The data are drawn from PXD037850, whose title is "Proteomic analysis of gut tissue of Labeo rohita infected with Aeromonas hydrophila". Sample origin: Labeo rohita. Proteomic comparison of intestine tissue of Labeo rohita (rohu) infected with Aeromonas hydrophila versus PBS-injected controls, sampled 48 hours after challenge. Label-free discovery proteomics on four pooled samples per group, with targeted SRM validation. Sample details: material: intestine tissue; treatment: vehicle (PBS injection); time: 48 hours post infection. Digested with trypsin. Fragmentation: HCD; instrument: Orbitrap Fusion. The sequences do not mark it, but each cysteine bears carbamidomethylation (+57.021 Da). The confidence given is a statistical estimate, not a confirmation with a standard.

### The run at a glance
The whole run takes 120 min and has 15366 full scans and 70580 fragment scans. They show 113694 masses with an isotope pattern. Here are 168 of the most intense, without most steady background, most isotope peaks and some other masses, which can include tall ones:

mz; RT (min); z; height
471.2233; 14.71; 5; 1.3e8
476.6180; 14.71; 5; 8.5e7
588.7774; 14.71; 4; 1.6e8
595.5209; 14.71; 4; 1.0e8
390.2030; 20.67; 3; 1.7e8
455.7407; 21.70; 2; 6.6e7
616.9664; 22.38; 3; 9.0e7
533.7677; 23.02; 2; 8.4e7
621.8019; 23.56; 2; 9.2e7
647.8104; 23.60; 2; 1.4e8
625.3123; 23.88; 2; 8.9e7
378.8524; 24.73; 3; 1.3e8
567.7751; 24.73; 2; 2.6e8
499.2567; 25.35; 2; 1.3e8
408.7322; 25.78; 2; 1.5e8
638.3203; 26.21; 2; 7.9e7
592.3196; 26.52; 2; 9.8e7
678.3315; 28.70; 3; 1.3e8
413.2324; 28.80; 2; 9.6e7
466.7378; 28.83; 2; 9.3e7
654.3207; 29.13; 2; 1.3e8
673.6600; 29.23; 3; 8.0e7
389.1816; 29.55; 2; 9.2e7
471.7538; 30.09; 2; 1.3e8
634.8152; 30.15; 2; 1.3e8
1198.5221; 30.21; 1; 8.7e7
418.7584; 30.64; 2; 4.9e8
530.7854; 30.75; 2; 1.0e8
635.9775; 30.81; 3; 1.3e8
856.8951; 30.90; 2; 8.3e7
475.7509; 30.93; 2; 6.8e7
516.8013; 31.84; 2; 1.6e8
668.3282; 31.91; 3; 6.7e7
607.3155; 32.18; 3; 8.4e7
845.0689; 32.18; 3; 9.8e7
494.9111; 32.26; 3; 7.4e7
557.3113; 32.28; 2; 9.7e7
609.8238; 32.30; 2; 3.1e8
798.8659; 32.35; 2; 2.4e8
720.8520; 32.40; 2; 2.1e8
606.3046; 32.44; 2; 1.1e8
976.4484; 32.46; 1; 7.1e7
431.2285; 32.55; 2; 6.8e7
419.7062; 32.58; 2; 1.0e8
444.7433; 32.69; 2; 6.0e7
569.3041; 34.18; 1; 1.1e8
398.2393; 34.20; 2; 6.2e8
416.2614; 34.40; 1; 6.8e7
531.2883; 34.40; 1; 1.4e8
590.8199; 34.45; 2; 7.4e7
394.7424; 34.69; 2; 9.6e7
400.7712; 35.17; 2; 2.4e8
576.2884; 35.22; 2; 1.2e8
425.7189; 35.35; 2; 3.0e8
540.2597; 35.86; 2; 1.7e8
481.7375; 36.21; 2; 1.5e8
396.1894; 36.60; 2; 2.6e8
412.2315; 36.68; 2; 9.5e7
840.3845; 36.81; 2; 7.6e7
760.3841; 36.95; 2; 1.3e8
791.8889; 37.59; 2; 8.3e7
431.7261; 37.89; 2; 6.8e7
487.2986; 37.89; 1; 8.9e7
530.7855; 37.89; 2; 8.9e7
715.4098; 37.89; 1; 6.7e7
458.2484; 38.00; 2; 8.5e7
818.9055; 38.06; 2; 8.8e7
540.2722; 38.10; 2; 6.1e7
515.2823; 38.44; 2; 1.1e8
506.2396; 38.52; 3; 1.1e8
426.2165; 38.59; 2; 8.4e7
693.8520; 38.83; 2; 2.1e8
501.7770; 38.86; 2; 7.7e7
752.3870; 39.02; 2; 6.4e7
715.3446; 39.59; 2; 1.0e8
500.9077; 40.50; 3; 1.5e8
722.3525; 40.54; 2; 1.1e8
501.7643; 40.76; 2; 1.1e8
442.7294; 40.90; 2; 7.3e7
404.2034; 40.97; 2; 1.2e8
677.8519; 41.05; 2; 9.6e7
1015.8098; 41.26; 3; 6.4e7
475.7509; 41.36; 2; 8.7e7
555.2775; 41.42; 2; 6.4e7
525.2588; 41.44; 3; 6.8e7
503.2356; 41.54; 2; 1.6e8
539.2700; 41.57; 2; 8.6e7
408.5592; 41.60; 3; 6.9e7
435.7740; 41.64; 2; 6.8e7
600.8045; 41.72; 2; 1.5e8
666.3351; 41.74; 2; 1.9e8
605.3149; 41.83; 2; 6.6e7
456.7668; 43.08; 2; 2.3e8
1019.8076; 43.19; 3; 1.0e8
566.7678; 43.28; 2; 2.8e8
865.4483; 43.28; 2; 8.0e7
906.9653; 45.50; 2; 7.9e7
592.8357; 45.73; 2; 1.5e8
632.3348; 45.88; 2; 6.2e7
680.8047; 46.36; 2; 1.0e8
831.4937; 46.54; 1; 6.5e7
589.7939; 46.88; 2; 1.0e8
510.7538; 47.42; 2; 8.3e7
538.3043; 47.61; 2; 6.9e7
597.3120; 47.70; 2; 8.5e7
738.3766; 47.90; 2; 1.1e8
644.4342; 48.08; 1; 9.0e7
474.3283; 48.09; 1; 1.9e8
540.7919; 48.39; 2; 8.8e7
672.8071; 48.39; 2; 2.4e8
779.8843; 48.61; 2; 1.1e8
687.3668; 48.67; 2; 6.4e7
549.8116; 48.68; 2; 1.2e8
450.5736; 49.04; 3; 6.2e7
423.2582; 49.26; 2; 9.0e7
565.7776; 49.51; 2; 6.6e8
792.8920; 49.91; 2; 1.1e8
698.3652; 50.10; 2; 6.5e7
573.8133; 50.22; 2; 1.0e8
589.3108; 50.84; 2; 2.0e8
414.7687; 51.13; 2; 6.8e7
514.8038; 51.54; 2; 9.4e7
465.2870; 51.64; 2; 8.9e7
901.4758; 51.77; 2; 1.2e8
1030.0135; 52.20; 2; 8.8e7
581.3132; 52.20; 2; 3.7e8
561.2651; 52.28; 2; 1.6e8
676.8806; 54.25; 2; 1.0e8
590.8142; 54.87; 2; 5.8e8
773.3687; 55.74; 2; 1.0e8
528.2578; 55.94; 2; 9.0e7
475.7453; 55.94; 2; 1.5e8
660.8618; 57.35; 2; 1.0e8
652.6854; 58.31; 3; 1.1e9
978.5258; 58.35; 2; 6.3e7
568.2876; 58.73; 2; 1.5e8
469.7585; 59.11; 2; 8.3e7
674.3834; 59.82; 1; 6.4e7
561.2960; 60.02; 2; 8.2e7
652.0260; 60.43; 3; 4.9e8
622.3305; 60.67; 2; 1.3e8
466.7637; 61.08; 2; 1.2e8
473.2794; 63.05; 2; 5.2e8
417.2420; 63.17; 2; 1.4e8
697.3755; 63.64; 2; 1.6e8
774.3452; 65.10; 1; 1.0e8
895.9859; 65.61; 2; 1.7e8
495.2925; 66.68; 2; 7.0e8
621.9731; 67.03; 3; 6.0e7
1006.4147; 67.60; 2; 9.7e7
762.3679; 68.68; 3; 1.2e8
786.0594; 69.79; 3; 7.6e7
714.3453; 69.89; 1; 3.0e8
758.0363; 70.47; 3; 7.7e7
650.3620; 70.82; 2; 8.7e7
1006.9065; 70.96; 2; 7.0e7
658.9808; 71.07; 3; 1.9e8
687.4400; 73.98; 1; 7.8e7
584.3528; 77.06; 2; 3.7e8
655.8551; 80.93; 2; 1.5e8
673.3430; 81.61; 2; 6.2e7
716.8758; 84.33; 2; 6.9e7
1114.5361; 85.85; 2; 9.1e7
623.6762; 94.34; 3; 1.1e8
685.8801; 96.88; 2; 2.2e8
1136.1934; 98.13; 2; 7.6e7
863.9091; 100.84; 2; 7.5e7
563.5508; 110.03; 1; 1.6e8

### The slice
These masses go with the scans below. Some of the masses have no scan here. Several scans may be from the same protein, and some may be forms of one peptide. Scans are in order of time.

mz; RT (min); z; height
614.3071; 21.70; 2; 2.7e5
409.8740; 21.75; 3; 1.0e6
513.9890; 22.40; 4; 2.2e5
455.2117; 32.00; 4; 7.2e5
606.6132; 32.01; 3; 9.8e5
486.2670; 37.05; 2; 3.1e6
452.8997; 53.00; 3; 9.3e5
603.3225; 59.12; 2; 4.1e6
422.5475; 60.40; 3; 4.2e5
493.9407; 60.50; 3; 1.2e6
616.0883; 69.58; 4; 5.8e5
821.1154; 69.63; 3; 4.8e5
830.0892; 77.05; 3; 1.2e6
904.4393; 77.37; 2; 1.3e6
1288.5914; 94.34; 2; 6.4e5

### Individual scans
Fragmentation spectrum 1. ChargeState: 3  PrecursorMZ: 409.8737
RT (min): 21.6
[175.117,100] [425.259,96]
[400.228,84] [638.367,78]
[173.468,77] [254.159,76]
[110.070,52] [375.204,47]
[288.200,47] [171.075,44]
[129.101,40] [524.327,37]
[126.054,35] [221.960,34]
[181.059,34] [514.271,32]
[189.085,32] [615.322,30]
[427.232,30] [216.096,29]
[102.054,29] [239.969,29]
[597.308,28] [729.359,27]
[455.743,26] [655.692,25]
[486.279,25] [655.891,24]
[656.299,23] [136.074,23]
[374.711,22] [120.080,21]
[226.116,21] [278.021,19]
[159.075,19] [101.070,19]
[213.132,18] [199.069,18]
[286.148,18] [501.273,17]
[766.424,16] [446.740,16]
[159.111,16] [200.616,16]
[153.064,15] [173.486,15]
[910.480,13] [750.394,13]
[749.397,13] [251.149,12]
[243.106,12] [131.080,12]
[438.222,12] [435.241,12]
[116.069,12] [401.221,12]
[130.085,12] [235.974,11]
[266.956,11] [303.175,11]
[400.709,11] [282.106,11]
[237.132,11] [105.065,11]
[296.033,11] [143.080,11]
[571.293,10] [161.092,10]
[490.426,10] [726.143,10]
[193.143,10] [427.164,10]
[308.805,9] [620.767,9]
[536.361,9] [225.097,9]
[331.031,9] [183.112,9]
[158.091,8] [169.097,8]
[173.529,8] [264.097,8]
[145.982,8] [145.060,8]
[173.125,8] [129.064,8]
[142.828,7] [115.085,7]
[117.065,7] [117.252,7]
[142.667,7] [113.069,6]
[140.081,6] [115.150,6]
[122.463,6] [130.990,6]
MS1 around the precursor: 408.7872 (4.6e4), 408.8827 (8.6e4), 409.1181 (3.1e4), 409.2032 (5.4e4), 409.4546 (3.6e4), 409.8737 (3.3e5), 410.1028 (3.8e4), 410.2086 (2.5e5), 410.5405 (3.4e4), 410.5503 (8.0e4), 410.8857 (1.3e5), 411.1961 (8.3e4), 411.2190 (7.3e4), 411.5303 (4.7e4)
First choice: ESTGSQNVHLR (99%)
Protein: Retinol dehydrogenase 12 (H4Q32_019623, A0ABQ8LMQ9)
Peak identities: y1 at 175.117, y2 at 288.200, y3 at 425.259, y3(2+) at 213.132, y4 at 524.327, y5 at 638.367, y6 at 766.424, y7(2+) at 427.232, y8 at 910.480, y8(2+) at 455.743, y1-NH3 at 158.091, y6-NH3 at 749.397, y6-NH3(2+) at 375.204, y8-H2O(2+) at 446.740, b2-H2O at 199.069, a1 at 102.054, a2 at 189.085, immonium Q at 101.070, immonium H at 110.070
Likely also present: RPPYTNTPQR (3+), giving b2 at 254.159, y2 at 303.175, y3 at 400.228, y4 at 501.273, b4 at 514.271, b5 at 615.322, b6 at 729.359

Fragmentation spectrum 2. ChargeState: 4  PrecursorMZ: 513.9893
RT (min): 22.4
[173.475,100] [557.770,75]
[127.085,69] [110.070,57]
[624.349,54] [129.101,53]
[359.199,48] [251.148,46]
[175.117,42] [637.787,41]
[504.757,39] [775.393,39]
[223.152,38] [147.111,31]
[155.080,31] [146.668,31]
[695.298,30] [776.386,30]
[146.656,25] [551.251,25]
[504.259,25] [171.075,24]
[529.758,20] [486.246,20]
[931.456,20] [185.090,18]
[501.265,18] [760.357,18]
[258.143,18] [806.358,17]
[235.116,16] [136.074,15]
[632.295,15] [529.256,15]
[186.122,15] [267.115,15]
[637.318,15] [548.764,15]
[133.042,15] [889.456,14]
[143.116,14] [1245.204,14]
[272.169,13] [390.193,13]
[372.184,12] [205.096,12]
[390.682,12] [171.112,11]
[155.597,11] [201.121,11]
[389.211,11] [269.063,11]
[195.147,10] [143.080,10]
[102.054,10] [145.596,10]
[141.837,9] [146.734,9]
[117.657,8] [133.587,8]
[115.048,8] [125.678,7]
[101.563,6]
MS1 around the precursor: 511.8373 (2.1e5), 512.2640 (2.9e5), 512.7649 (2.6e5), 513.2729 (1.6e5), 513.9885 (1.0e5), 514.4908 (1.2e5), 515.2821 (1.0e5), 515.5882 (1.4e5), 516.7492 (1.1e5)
First choice: TPHQSLDCGSSCVHKPSR (90%)
Protein: Disks large-associated protein 4 (H4Q32_015389, A0ABQ8LFE5)
Peak identities: y1 at 175.117, y3 at 359.199, y5 at 624.349, y9(2+) at 529.256, y10(2+) at 557.770, y10(3+) at 372.184, y11(2+) at 637.787, y12(2+) at 695.298, b5 at 551.251, b7(2+) at 390.193, y10-H2O(2+) at 548.764, a2 at 171.112, immonium H at 110.070, immonium C(cam) at 133.042

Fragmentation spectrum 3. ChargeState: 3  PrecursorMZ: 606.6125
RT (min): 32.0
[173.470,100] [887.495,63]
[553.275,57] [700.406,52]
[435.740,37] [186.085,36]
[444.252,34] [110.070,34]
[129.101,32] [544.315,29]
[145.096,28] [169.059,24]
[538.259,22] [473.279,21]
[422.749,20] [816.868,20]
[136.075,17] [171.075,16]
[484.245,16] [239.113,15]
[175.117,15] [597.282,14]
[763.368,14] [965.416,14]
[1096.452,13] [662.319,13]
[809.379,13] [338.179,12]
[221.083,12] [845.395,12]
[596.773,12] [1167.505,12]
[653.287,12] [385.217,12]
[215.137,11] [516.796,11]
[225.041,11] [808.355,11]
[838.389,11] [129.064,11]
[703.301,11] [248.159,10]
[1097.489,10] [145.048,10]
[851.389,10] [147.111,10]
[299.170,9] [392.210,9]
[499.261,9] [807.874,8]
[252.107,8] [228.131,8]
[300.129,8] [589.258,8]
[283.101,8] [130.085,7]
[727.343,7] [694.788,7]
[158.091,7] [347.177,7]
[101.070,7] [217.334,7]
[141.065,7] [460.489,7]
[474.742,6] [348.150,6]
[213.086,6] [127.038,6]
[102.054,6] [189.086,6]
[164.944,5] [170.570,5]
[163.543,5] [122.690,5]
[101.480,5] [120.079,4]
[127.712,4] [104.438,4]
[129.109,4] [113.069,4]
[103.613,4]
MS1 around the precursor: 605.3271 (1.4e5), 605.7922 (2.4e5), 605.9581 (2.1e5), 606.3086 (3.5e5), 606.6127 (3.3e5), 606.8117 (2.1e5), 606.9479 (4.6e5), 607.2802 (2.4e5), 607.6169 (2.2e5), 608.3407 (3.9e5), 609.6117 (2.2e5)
First choice: GQNLTHAMDSTYNHTK (99%)
Protein: Retinol dehydrogenase 12 (H4Q32_019623, A0ABQ8LMQ9)
Peak identities: y1 at 147.111, y2 at 248.159, y3 at 385.217, y4 at 499.261, y5 at 662.319, y6 at 763.368, y8 at 965.416, y9 at 1096.452, y10 at 1167.505, y12(2+) at 703.301, y14(2+) at 816.868, b2 at 186.085, b3 at 300.129, y1-H2O at 129.101, y1-NH3 at 130.085, y12-NH3(2+) at 694.788, y14-H2O(2+) at 807.874, y14-NH3(2+) at 808.355, b2-NH3 at 169.059, b3-NH3 at 283.101, a2 at 158.091, immonium Q at 101.070, immonium H at 110.070, immonium Y at 136.075

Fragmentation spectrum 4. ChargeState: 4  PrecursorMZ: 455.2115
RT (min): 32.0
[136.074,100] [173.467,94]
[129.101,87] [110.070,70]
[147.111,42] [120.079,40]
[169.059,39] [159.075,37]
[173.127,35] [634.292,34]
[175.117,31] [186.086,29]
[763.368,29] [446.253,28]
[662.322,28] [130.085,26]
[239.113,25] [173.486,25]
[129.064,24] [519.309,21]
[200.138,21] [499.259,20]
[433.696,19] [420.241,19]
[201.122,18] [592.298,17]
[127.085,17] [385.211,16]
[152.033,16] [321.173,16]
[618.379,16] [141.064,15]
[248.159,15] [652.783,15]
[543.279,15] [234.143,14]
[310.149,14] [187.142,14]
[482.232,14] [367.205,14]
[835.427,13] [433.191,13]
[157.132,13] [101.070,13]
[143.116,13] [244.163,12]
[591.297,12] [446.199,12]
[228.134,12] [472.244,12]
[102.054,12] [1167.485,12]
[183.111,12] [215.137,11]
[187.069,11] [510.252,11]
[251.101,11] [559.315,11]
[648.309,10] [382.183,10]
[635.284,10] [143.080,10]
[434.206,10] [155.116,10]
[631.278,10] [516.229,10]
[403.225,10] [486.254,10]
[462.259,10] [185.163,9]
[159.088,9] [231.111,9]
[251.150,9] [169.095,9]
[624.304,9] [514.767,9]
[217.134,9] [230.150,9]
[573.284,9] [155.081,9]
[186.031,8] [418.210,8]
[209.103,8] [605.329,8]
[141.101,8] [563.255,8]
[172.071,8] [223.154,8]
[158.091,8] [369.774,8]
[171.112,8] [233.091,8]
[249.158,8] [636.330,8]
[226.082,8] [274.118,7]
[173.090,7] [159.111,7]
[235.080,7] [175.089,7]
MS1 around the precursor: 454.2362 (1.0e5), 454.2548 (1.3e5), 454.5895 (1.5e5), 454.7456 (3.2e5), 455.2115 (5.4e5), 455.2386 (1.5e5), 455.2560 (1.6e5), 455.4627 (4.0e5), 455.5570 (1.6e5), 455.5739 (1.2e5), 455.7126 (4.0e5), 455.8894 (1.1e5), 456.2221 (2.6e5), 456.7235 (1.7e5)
Same neutral mass as scan 3, at another charge and at about the same time. Shared peaks include scan 3's b2, y1, y2, y3, y4, y5 and y6.
First choice: GQNLTHAMDSTYNHTK (90%)
Protein: Retinol dehydrogenase 12 (H4Q32_019623, A0ABQ8LMQ9)
Peak identities: y1 at 147.111, y2 at 248.159, y3 at 385.211, y4 at 499.259, y5 at 662.322, y6 at 763.368, y6(2+) at 382.183, y11(2+) at 652.783, b2 at 186.086, y1-H2O at 129.101, y1-NH3 at 130.085, y2-H2O at 230.150, y3-H2O at 367.205, y4-NH3 at 482.232, b2-NH3 at 169.059, b6-NH3 at 634.292, a2 at 158.091, int. THA at 310.149, immonium Q at 101.070, immonium H at 110.070, immonium Y at 136.074

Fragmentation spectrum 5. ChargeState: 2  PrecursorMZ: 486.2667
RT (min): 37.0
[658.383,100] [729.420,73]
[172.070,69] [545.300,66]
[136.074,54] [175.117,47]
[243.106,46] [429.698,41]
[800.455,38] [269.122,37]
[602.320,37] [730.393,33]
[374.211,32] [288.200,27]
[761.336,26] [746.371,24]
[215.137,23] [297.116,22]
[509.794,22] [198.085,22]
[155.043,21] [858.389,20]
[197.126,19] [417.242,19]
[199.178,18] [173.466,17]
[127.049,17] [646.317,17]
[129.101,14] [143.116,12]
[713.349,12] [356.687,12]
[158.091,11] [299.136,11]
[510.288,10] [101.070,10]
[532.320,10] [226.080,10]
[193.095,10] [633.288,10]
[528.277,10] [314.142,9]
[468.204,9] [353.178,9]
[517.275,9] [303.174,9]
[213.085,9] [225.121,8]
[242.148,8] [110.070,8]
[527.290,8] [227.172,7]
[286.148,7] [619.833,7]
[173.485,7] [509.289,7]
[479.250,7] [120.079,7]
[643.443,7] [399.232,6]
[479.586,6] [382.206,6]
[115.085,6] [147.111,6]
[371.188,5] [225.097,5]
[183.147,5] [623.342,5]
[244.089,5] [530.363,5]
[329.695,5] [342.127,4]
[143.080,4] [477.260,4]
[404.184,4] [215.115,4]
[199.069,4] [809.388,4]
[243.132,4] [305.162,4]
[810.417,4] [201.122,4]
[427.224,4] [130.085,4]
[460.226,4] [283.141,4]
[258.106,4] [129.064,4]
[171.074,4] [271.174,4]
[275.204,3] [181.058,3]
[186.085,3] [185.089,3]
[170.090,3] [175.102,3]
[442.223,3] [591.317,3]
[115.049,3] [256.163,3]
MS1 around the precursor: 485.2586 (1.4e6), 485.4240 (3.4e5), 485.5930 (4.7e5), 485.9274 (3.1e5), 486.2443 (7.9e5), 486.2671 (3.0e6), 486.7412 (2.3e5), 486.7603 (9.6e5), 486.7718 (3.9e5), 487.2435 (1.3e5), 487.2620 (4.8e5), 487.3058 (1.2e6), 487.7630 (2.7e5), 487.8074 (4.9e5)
First choice: GNAALQEIR (99%)
Protein: Retinol dehydrogenase 12 (H4Q32_019623, A0ABQ8LMQ9)
Peak identities: y1 at 175.117, y2 at 288.200, y3 at 417.242, y4 at 545.300, y5 at 658.383, y5(2+) at 329.695, y6 at 729.420, y7 at 800.455, b2 at 172.070, b3 at 243.106, b4 at 314.142, b5 at 427.224, y1-NH3 at 158.091, y2-NH3 at 271.174, y3-H2O at 399.232, y4-H2O at 527.290, y4-NH3 at 528.277, b2-NH3 at 155.043, b3-H2O at 225.097, b3-NH3 at 226.080, b4-NH3 at 297.116, a4 at 286.148, parent-H2O(2+) at 477.260, int. AA-CO at 115.085, int. AA at 143.080, int. NA at 186.085, int. EI-CO at 215.137, int. EI-H2O at 225.121, int. LQ at 242.148, int. EI at 243.132, int. AAL at 256.163, int. QE at 258.106, int. LQE-H2O at 353.178, int. LQE at 371.188, int. ALQE at 442.223, immonium Q at 101.070

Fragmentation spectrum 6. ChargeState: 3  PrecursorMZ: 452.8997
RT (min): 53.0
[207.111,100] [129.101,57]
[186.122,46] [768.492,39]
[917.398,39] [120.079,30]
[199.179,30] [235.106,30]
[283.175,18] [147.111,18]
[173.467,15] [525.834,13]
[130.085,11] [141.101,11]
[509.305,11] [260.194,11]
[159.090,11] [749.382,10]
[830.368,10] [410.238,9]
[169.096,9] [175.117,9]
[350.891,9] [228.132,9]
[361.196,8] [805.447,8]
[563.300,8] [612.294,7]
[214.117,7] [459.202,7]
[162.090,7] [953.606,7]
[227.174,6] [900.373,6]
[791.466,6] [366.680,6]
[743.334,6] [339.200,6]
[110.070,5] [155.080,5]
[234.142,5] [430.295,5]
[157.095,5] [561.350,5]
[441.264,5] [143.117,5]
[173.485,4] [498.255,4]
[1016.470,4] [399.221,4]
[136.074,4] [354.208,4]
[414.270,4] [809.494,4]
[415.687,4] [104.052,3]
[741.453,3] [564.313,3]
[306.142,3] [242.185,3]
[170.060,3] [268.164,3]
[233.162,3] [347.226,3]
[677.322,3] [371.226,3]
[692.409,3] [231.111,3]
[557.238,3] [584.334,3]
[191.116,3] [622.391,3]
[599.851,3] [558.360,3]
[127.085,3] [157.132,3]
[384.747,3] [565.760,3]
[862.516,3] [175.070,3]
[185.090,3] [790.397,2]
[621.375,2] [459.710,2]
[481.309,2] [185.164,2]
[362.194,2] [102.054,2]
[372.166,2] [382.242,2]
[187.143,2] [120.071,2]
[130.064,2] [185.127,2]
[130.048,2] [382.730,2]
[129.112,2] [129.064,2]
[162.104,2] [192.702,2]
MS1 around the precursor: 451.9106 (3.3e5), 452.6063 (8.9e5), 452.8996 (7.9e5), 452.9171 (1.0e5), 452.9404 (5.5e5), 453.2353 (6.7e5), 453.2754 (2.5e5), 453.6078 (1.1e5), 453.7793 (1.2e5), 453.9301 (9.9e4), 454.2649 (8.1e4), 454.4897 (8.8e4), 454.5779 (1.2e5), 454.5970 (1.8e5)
First choice: IINVSSMNHWR (99%)
Protein: Retinol dehydrogenase 12 (H4Q32_019623, A0ABQ8LMQ9)
Peak identities: y1 at 175.117, y2 at 361.196, y3 at 498.255, y4 at 612.294, y5 at 743.334, y6 at 830.368, y6(2+) at 415.687, y7 at 917.398, y7(2+) at 459.202, y8 at 1016.470, y9(2+) at 565.760, b2 at 227.174, y7-NH3 at 900.373, y9-NH3(2+) at 557.238, b5-H2O at 509.305, a2 at 199.179, immonium M at 104.052, immonium H at 110.070, immonium R at 129.112, immonium W at 159.090

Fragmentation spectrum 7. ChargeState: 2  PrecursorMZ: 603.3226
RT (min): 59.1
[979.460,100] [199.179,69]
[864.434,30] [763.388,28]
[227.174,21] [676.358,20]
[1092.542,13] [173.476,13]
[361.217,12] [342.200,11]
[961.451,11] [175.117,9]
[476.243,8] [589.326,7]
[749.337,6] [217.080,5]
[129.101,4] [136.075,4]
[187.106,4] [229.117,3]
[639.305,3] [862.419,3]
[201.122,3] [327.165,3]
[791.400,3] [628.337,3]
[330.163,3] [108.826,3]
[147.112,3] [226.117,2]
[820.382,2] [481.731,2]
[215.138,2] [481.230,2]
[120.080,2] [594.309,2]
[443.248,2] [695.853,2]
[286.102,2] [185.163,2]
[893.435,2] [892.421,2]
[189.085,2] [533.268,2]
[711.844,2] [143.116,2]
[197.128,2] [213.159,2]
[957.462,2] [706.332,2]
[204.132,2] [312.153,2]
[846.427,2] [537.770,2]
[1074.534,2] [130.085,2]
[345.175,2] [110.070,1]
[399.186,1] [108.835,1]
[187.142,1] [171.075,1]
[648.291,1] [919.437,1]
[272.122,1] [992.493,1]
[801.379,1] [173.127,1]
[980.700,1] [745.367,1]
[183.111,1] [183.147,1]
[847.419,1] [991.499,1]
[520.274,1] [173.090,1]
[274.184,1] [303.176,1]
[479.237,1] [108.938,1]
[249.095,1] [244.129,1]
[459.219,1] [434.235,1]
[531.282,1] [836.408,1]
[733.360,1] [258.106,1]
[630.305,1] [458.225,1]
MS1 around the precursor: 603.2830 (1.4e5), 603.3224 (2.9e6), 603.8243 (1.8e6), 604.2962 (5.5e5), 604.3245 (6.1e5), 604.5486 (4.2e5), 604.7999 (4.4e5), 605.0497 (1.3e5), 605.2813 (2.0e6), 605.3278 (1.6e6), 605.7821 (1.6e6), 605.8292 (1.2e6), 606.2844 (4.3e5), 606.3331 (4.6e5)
First choice: LLDTSSLDSVR (99%)
Protein: Retinol dehydrogenase 12 (H4Q32_019623, A0ABQ8LMQ9)
Peak identities: y1 at 175.117, y2 at 274.184, y3 at 361.217, y4 at 476.243, y5 at 589.326, y6 at 676.358, y7 at 763.388, y8 at 864.434, y9 at 979.460, y10 at 1092.542, b2 at 227.174, b3 at 342.200, b4 at 443.248, y4-NH3 at 459.219, y8-H2O at 846.427, y9-H2O at 961.451, y9-H2O(2+) at 481.230, y10-H2O at 1074.534, y10-H2O(2+) at 537.770, a2 at 199.179, parent-H2O(2+) at 594.309, int. TS-H2O at 171.075, int. SL-CO at 173.127, int. SL-H2O at 183.111, int. SV at 187.106, int. TS at 189.085, int. SL at 201.122, int. DT at 217.080, int. LD at 229.117, int. LDT-H2O at 312.153, int. LDT at 330.163, y9-H2O(2+) M+1 at 481.731

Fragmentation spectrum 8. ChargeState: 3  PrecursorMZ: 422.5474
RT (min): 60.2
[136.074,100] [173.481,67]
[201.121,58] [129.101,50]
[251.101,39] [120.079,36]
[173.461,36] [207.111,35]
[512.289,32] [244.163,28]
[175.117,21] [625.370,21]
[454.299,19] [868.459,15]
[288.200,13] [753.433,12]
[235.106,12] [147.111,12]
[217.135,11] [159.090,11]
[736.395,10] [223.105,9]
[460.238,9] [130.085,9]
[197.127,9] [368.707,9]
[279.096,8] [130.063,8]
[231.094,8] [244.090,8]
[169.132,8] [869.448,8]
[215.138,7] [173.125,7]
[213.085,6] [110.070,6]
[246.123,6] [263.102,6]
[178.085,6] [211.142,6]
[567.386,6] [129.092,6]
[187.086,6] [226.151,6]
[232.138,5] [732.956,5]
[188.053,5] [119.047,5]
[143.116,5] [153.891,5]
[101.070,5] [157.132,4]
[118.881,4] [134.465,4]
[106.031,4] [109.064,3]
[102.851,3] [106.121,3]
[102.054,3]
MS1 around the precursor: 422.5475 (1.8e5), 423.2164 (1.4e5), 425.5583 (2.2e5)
First choice: YSFDQLSHLR (99%)
Protein: Aldehyde dehydrogenase (H4Q32_012940, A0ABQ8M2T1)
Peak identities: y1 at 175.117, y2 at 288.200, y4 at 512.289, y5 at 625.370, y6 at 753.433, y7 at 868.459, b2 at 251.101, y6-NH3(2+) at 368.707, a2 at 223.105, immonium Q at 101.070, immonium H at 110.070, immonium F at 120.079, immonium Y at 136.074

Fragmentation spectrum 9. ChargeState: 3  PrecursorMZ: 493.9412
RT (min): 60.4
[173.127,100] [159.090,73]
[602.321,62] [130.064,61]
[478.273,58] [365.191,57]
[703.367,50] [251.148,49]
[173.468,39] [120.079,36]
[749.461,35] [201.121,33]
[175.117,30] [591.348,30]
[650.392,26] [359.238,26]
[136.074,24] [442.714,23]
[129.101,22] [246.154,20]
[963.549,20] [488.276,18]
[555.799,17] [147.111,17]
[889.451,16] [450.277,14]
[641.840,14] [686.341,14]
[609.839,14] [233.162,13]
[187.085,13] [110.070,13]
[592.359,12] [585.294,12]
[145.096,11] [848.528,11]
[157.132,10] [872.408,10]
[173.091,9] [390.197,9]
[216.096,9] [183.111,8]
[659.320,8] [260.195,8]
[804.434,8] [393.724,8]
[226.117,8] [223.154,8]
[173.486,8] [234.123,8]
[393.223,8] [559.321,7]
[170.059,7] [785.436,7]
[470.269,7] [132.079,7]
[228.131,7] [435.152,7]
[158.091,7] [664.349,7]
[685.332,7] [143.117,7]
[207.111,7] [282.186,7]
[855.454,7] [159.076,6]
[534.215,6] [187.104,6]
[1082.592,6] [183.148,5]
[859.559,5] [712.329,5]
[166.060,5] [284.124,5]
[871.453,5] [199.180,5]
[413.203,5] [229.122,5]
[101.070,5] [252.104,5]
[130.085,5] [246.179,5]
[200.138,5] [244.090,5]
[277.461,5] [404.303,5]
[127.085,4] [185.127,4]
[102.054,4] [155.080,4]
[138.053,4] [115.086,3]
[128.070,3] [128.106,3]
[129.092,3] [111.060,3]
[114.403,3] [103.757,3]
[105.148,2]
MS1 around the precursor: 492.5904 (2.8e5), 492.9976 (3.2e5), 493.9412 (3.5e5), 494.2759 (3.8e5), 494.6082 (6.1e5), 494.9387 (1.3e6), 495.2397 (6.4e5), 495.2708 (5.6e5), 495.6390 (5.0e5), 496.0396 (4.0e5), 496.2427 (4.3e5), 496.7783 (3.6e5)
First choice: LHNIIWTNELAR (99%)
Protein: Retinol dehydrogenase 12 (H4Q32_019623, A0ABQ8LMQ9)
Peak identities: y1 at 175.117, y2 at 246.154, y3 at 359.238, y4 at 488.276, y5 at 602.321, y6 at 703.367, y7 at 889.451, b2 at 251.148, b3 at 365.191, b4 at 478.273, y1-NH3 at 158.091, y4-H2O at 470.269, y5-NH3 at 585.294, y6-NH3 at 686.341, a2 at 223.154, a4 at 450.277, immonium E at 102.054, immonium H at 110.070, immonium W at 159.090
Likely also present: TVTAM[Oxidation]DVVYALKR (3+), giving b2 at 201.121, y5 at 650.392, y6 at 749.461, y7 at 848.528, y8 at 963.549

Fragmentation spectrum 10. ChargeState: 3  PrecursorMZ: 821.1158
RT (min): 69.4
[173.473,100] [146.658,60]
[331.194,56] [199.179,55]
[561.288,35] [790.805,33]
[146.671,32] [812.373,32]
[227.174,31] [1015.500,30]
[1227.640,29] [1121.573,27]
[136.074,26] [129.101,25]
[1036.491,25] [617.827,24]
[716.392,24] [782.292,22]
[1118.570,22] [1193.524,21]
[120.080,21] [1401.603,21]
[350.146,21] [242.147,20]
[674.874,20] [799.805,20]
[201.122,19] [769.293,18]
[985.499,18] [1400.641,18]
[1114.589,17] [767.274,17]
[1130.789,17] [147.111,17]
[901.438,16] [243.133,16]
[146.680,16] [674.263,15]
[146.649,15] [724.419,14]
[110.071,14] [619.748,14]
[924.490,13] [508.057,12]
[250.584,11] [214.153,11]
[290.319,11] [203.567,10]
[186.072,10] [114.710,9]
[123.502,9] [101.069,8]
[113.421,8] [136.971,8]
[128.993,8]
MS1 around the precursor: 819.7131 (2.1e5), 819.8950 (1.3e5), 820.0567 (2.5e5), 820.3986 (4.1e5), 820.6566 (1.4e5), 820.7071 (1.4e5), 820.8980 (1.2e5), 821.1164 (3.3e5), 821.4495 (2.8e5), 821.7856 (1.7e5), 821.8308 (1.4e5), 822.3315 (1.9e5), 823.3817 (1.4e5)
First choice: ILEEEKELHILVNNAGASGLPSK (90%)
Protein: Retinol dehydrogenase 12 (H4Q32_019623, A0ABQ8LMQ9)
Peak identities: y1 at 147.111, y3 at 331.194, y8 at 716.392, y11 at 1015.500, y12 at 1114.589, y13 at 1227.640, b2 at 227.174, b9 at 1121.573, b9(2+) at 561.288, b10(2+) at 617.827, y1-H2O at 129.101, y5-H2O(2+) at 242.147, a2 at 199.179, immonium H at 110.071

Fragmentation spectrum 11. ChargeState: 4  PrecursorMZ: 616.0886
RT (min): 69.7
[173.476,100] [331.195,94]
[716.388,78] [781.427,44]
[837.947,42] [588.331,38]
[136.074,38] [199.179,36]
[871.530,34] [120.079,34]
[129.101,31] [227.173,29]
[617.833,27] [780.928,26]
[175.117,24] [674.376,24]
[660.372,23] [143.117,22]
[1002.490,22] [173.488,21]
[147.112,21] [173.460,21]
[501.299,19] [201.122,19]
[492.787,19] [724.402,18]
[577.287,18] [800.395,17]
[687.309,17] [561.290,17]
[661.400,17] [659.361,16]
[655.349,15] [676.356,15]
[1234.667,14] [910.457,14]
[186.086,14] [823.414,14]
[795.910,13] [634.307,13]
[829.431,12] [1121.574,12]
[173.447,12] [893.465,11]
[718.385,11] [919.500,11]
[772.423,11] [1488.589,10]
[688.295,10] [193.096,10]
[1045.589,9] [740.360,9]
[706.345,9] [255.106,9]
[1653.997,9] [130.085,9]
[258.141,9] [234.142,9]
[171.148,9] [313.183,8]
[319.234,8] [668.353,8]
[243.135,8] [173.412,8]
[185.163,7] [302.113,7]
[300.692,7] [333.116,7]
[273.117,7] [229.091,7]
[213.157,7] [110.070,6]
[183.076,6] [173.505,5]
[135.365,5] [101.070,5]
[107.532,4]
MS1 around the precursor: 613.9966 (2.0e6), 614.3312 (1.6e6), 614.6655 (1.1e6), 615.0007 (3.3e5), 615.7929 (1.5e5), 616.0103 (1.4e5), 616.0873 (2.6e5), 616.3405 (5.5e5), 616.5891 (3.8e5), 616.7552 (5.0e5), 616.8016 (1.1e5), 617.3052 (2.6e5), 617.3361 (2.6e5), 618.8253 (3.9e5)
The same neutral mass as scan 10, in a different charge state and at about the same time. Shared peaks include scan 10's b2, b9, b9(2+), b10(2+), y1, y3 and y8.
First choice: ILEEEKELHILVNNAGASGLPSK (99%)
Protein: Retinol dehydrogenase 12 (H4Q32_019623, A0ABQ8LMQ9)
Peak identities: y1 at 147.112, y2 at 234.142, y3 at 331.195, y5 at 501.299, y6 at 588.331, y7 at 659.361, y8 at 716.388, b2 at 227.173, b9 at 1121.574, b9(2+) at 561.290, b10 at 1234.667, b10(2+) at 617.833, b11(2+) at 674.376, b13(2+) at 780.928, b14(2+) at 837.947, y1-H2O at 129.101, y1-NH3 at 130.085, y3-H2O at 313.183, b14-NH3(2+) at 829.431, b16-NH3(2+) at 893.465, a2 at 199.179, int. LV-CO at 185.163, int. NA at 186.086, int. LV at 213.157, int. NN at 229.091, int. EK at 258.141, int. GASG at 273.117, immonium H at 110.070, b13(2+) M+1 at 781.427

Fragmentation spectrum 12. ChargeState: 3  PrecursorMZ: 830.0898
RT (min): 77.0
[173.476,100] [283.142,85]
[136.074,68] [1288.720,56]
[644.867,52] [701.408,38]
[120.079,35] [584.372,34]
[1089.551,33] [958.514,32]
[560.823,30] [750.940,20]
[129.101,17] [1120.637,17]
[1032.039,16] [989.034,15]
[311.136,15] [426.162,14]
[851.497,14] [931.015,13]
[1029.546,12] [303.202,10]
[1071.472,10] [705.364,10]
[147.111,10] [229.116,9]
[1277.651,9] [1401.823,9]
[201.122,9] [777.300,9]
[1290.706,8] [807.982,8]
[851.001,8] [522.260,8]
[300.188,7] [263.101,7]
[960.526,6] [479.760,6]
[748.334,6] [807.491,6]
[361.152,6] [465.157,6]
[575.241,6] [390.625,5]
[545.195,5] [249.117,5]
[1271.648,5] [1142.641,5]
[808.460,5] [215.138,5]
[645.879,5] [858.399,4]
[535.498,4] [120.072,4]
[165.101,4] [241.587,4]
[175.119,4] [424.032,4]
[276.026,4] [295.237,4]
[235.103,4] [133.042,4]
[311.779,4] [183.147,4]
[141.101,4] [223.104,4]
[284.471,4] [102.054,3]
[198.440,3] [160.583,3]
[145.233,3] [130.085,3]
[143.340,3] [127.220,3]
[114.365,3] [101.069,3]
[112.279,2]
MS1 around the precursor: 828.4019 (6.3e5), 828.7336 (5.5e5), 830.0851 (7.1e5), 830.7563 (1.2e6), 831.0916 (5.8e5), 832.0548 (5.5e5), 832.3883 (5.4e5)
First choice: YFDSDCSLVLPAPPARDPALGVK (99%)
Protein: Retinol dehydrogenase 12 (H4Q32_019623, A0ABQ8LMQ9)
Peak identities: y1 at 147.111, y3 at 303.202, y6 at 584.372, y11 at 1120.637, y11(2+) at 560.823, y13 at 1288.720, y13(2+) at 644.867, y14 at 1401.823, y14(2+) at 701.408, y15(2+) at 750.940, y16(2+) at 807.491, y17(2+) at 851.001, y18(2+) at 931.015, y20(2+) at 1032.039, y21(2+) at 1089.551, b2 at 311.136, b3 at 426.162, y1-H2O at 129.101, y1-NH3 at 130.085, a2 at 283.142, int. SL at 201.122, int. FD at 263.101, int. SLV at 300.188, int. CSL at 361.152, int. FDSD at 465.157, immonium F at 120.079, immonium C(cam) at 133.042, immonium Y at 136.074, y17(2+) M+1 at 851.497

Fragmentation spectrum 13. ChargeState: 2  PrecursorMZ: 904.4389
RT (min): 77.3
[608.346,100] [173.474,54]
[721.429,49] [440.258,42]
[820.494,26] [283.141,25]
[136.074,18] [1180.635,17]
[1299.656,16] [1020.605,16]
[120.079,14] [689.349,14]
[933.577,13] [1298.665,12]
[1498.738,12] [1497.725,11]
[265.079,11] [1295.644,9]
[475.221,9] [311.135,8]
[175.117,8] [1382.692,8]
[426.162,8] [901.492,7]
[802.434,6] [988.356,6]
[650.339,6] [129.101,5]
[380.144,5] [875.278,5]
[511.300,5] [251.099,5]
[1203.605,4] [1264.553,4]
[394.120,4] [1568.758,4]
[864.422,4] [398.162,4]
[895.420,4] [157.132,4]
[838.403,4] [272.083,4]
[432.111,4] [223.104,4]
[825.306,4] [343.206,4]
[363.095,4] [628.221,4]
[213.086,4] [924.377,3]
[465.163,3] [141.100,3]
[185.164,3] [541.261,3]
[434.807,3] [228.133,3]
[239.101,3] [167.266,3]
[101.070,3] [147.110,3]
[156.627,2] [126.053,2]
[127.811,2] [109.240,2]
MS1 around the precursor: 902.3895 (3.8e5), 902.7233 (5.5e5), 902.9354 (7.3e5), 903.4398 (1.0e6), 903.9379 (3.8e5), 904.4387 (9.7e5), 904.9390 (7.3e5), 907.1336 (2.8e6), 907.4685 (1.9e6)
Compared with scan 12, this peptide measures about 680.38 Da lighter. Shared peaks include that scan's b2 and b3. Moved by the same mass: scan 12's y11 to 440.258 (y4 here), y13 to 608.346 (y6 here), y14 to 721.429 (y7 here).
First choice: YFDSDCSLVLPAPPAR (99%)
Protein: Retinol dehydrogenase 12 (H4Q32_019623, A0ABQ8LMQ9)
Peak identities: y1 at 175.117, y3 at 343.206, y4 at 440.258, y5 at 511.300, y6 at 608.346, y7 at 721.429, y8 at 820.494, y9 at 933.577, y10 at 1020.605, y11 at 1180.635, y13 at 1382.692, y14 at 1497.725, b2 at 311.135, b3 at 426.162, b5 at 628.221, b7 at 875.278, b8 at 988.356, a2 at 283.141, a3 at 398.162, parent-H2O(2+) at 895.420, int. SDC at 363.095, immonium F at 120.079, immonium Y at 136.074, y14 M+1 at 1498.738

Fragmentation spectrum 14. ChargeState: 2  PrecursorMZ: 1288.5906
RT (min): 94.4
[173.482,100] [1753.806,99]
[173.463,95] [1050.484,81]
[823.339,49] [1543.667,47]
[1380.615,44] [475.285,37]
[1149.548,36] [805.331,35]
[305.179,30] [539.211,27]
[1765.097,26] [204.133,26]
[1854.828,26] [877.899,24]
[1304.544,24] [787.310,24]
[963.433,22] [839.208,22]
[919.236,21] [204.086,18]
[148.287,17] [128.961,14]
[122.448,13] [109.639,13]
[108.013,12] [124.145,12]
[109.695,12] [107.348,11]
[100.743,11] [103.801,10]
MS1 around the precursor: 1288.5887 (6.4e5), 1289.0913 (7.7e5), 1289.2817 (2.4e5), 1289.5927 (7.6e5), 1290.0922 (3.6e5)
First choice: TSEEGAFTPIYCAVSEETEGITGK (90%)
Protein: Retinol dehydrogenase 12 (H4Q32_019623, A0ABQ8LMQ9)
Peak identities: y2 at 204.133, y3 at 305.179, y5 at 475.285, y10 at 1050.484, y11 at 1149.548, y13 at 1380.615, y14 at 1543.667, y16 at 1753.806, b8 at 823.339, b8-H2O at 805.331

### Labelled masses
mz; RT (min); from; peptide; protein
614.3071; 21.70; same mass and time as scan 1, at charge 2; ESTGSQNVHLR; Retinol dehydrogenase 12 (A0ABQ8LMQ9)
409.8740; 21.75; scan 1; ESTGSQNVHLR; Retinol dehydrogenase 12 (A0ABQ8LMQ9)
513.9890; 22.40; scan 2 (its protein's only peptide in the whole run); TPHQSLDCGSSCVHKPSR; Disks large-associated protein 4 (A0ABQ8LFE5) (rests on one peptide)
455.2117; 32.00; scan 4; GQNLTHAMDSTYNHTK; Retinol dehydrogenase 12 (A0ABQ8LMQ9)
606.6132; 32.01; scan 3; GQNLTHAMDSTYNHTK; Retinol dehydrogenase 12 (A0ABQ8LMQ9)
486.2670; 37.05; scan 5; GNAALQEIR; Retinol dehydrogenase 12 (A0ABQ8LMQ9)
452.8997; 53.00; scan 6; IINVSSMNHWR; Retinol dehydrogenase 12 (A0ABQ8LMQ9)
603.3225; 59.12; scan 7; LLDTSSLDSVR; Retinol dehydrogenase 12 (A0ABQ8LMQ9)
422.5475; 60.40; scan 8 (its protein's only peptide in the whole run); YSFDQLSHLR; Aldehyde dehydrogenase (A0ABQ8M2T1) (rests on one peptide)
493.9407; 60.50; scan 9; LHNIIWTNELAR; Retinol dehydrogenase 12 (A0ABQ8LMQ9)
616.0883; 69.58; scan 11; ILEEEKELHILVNNAGASGLPSK; Retinol dehydrogenase 12 (A0ABQ8LMQ9)
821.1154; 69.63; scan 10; ILEEEKELHILVNNAGASGLPSK; Retinol dehydrogenase 12 (A0ABQ8LMQ9)
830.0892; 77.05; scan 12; YFDSDCSLVLPAPPARDPALGVK; Retinol dehydrogenase 12 (A0ABQ8LMQ9)
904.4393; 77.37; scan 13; YFDSDCSLVLPAPPAR; Retinol dehydrogenase 12 (A0ABQ8LMQ9)
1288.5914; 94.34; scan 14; TSEEGAFTPIYCAVSEETEGITGK; Retinol dehydrogenase 12 (A0ABQ8LMQ9)

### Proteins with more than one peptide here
- Scans 1, 3, 4, 5, 6, 7, 9, 10, 11, 12, 13 and 14: 10 peptides of Retinol dehydrogenase 12 (H4Q32_019623, A0ABQ8LMQ9). These scans cover residues 105-135, 141-163, 199-209, 219-246 and 289-335 of its 347 residues.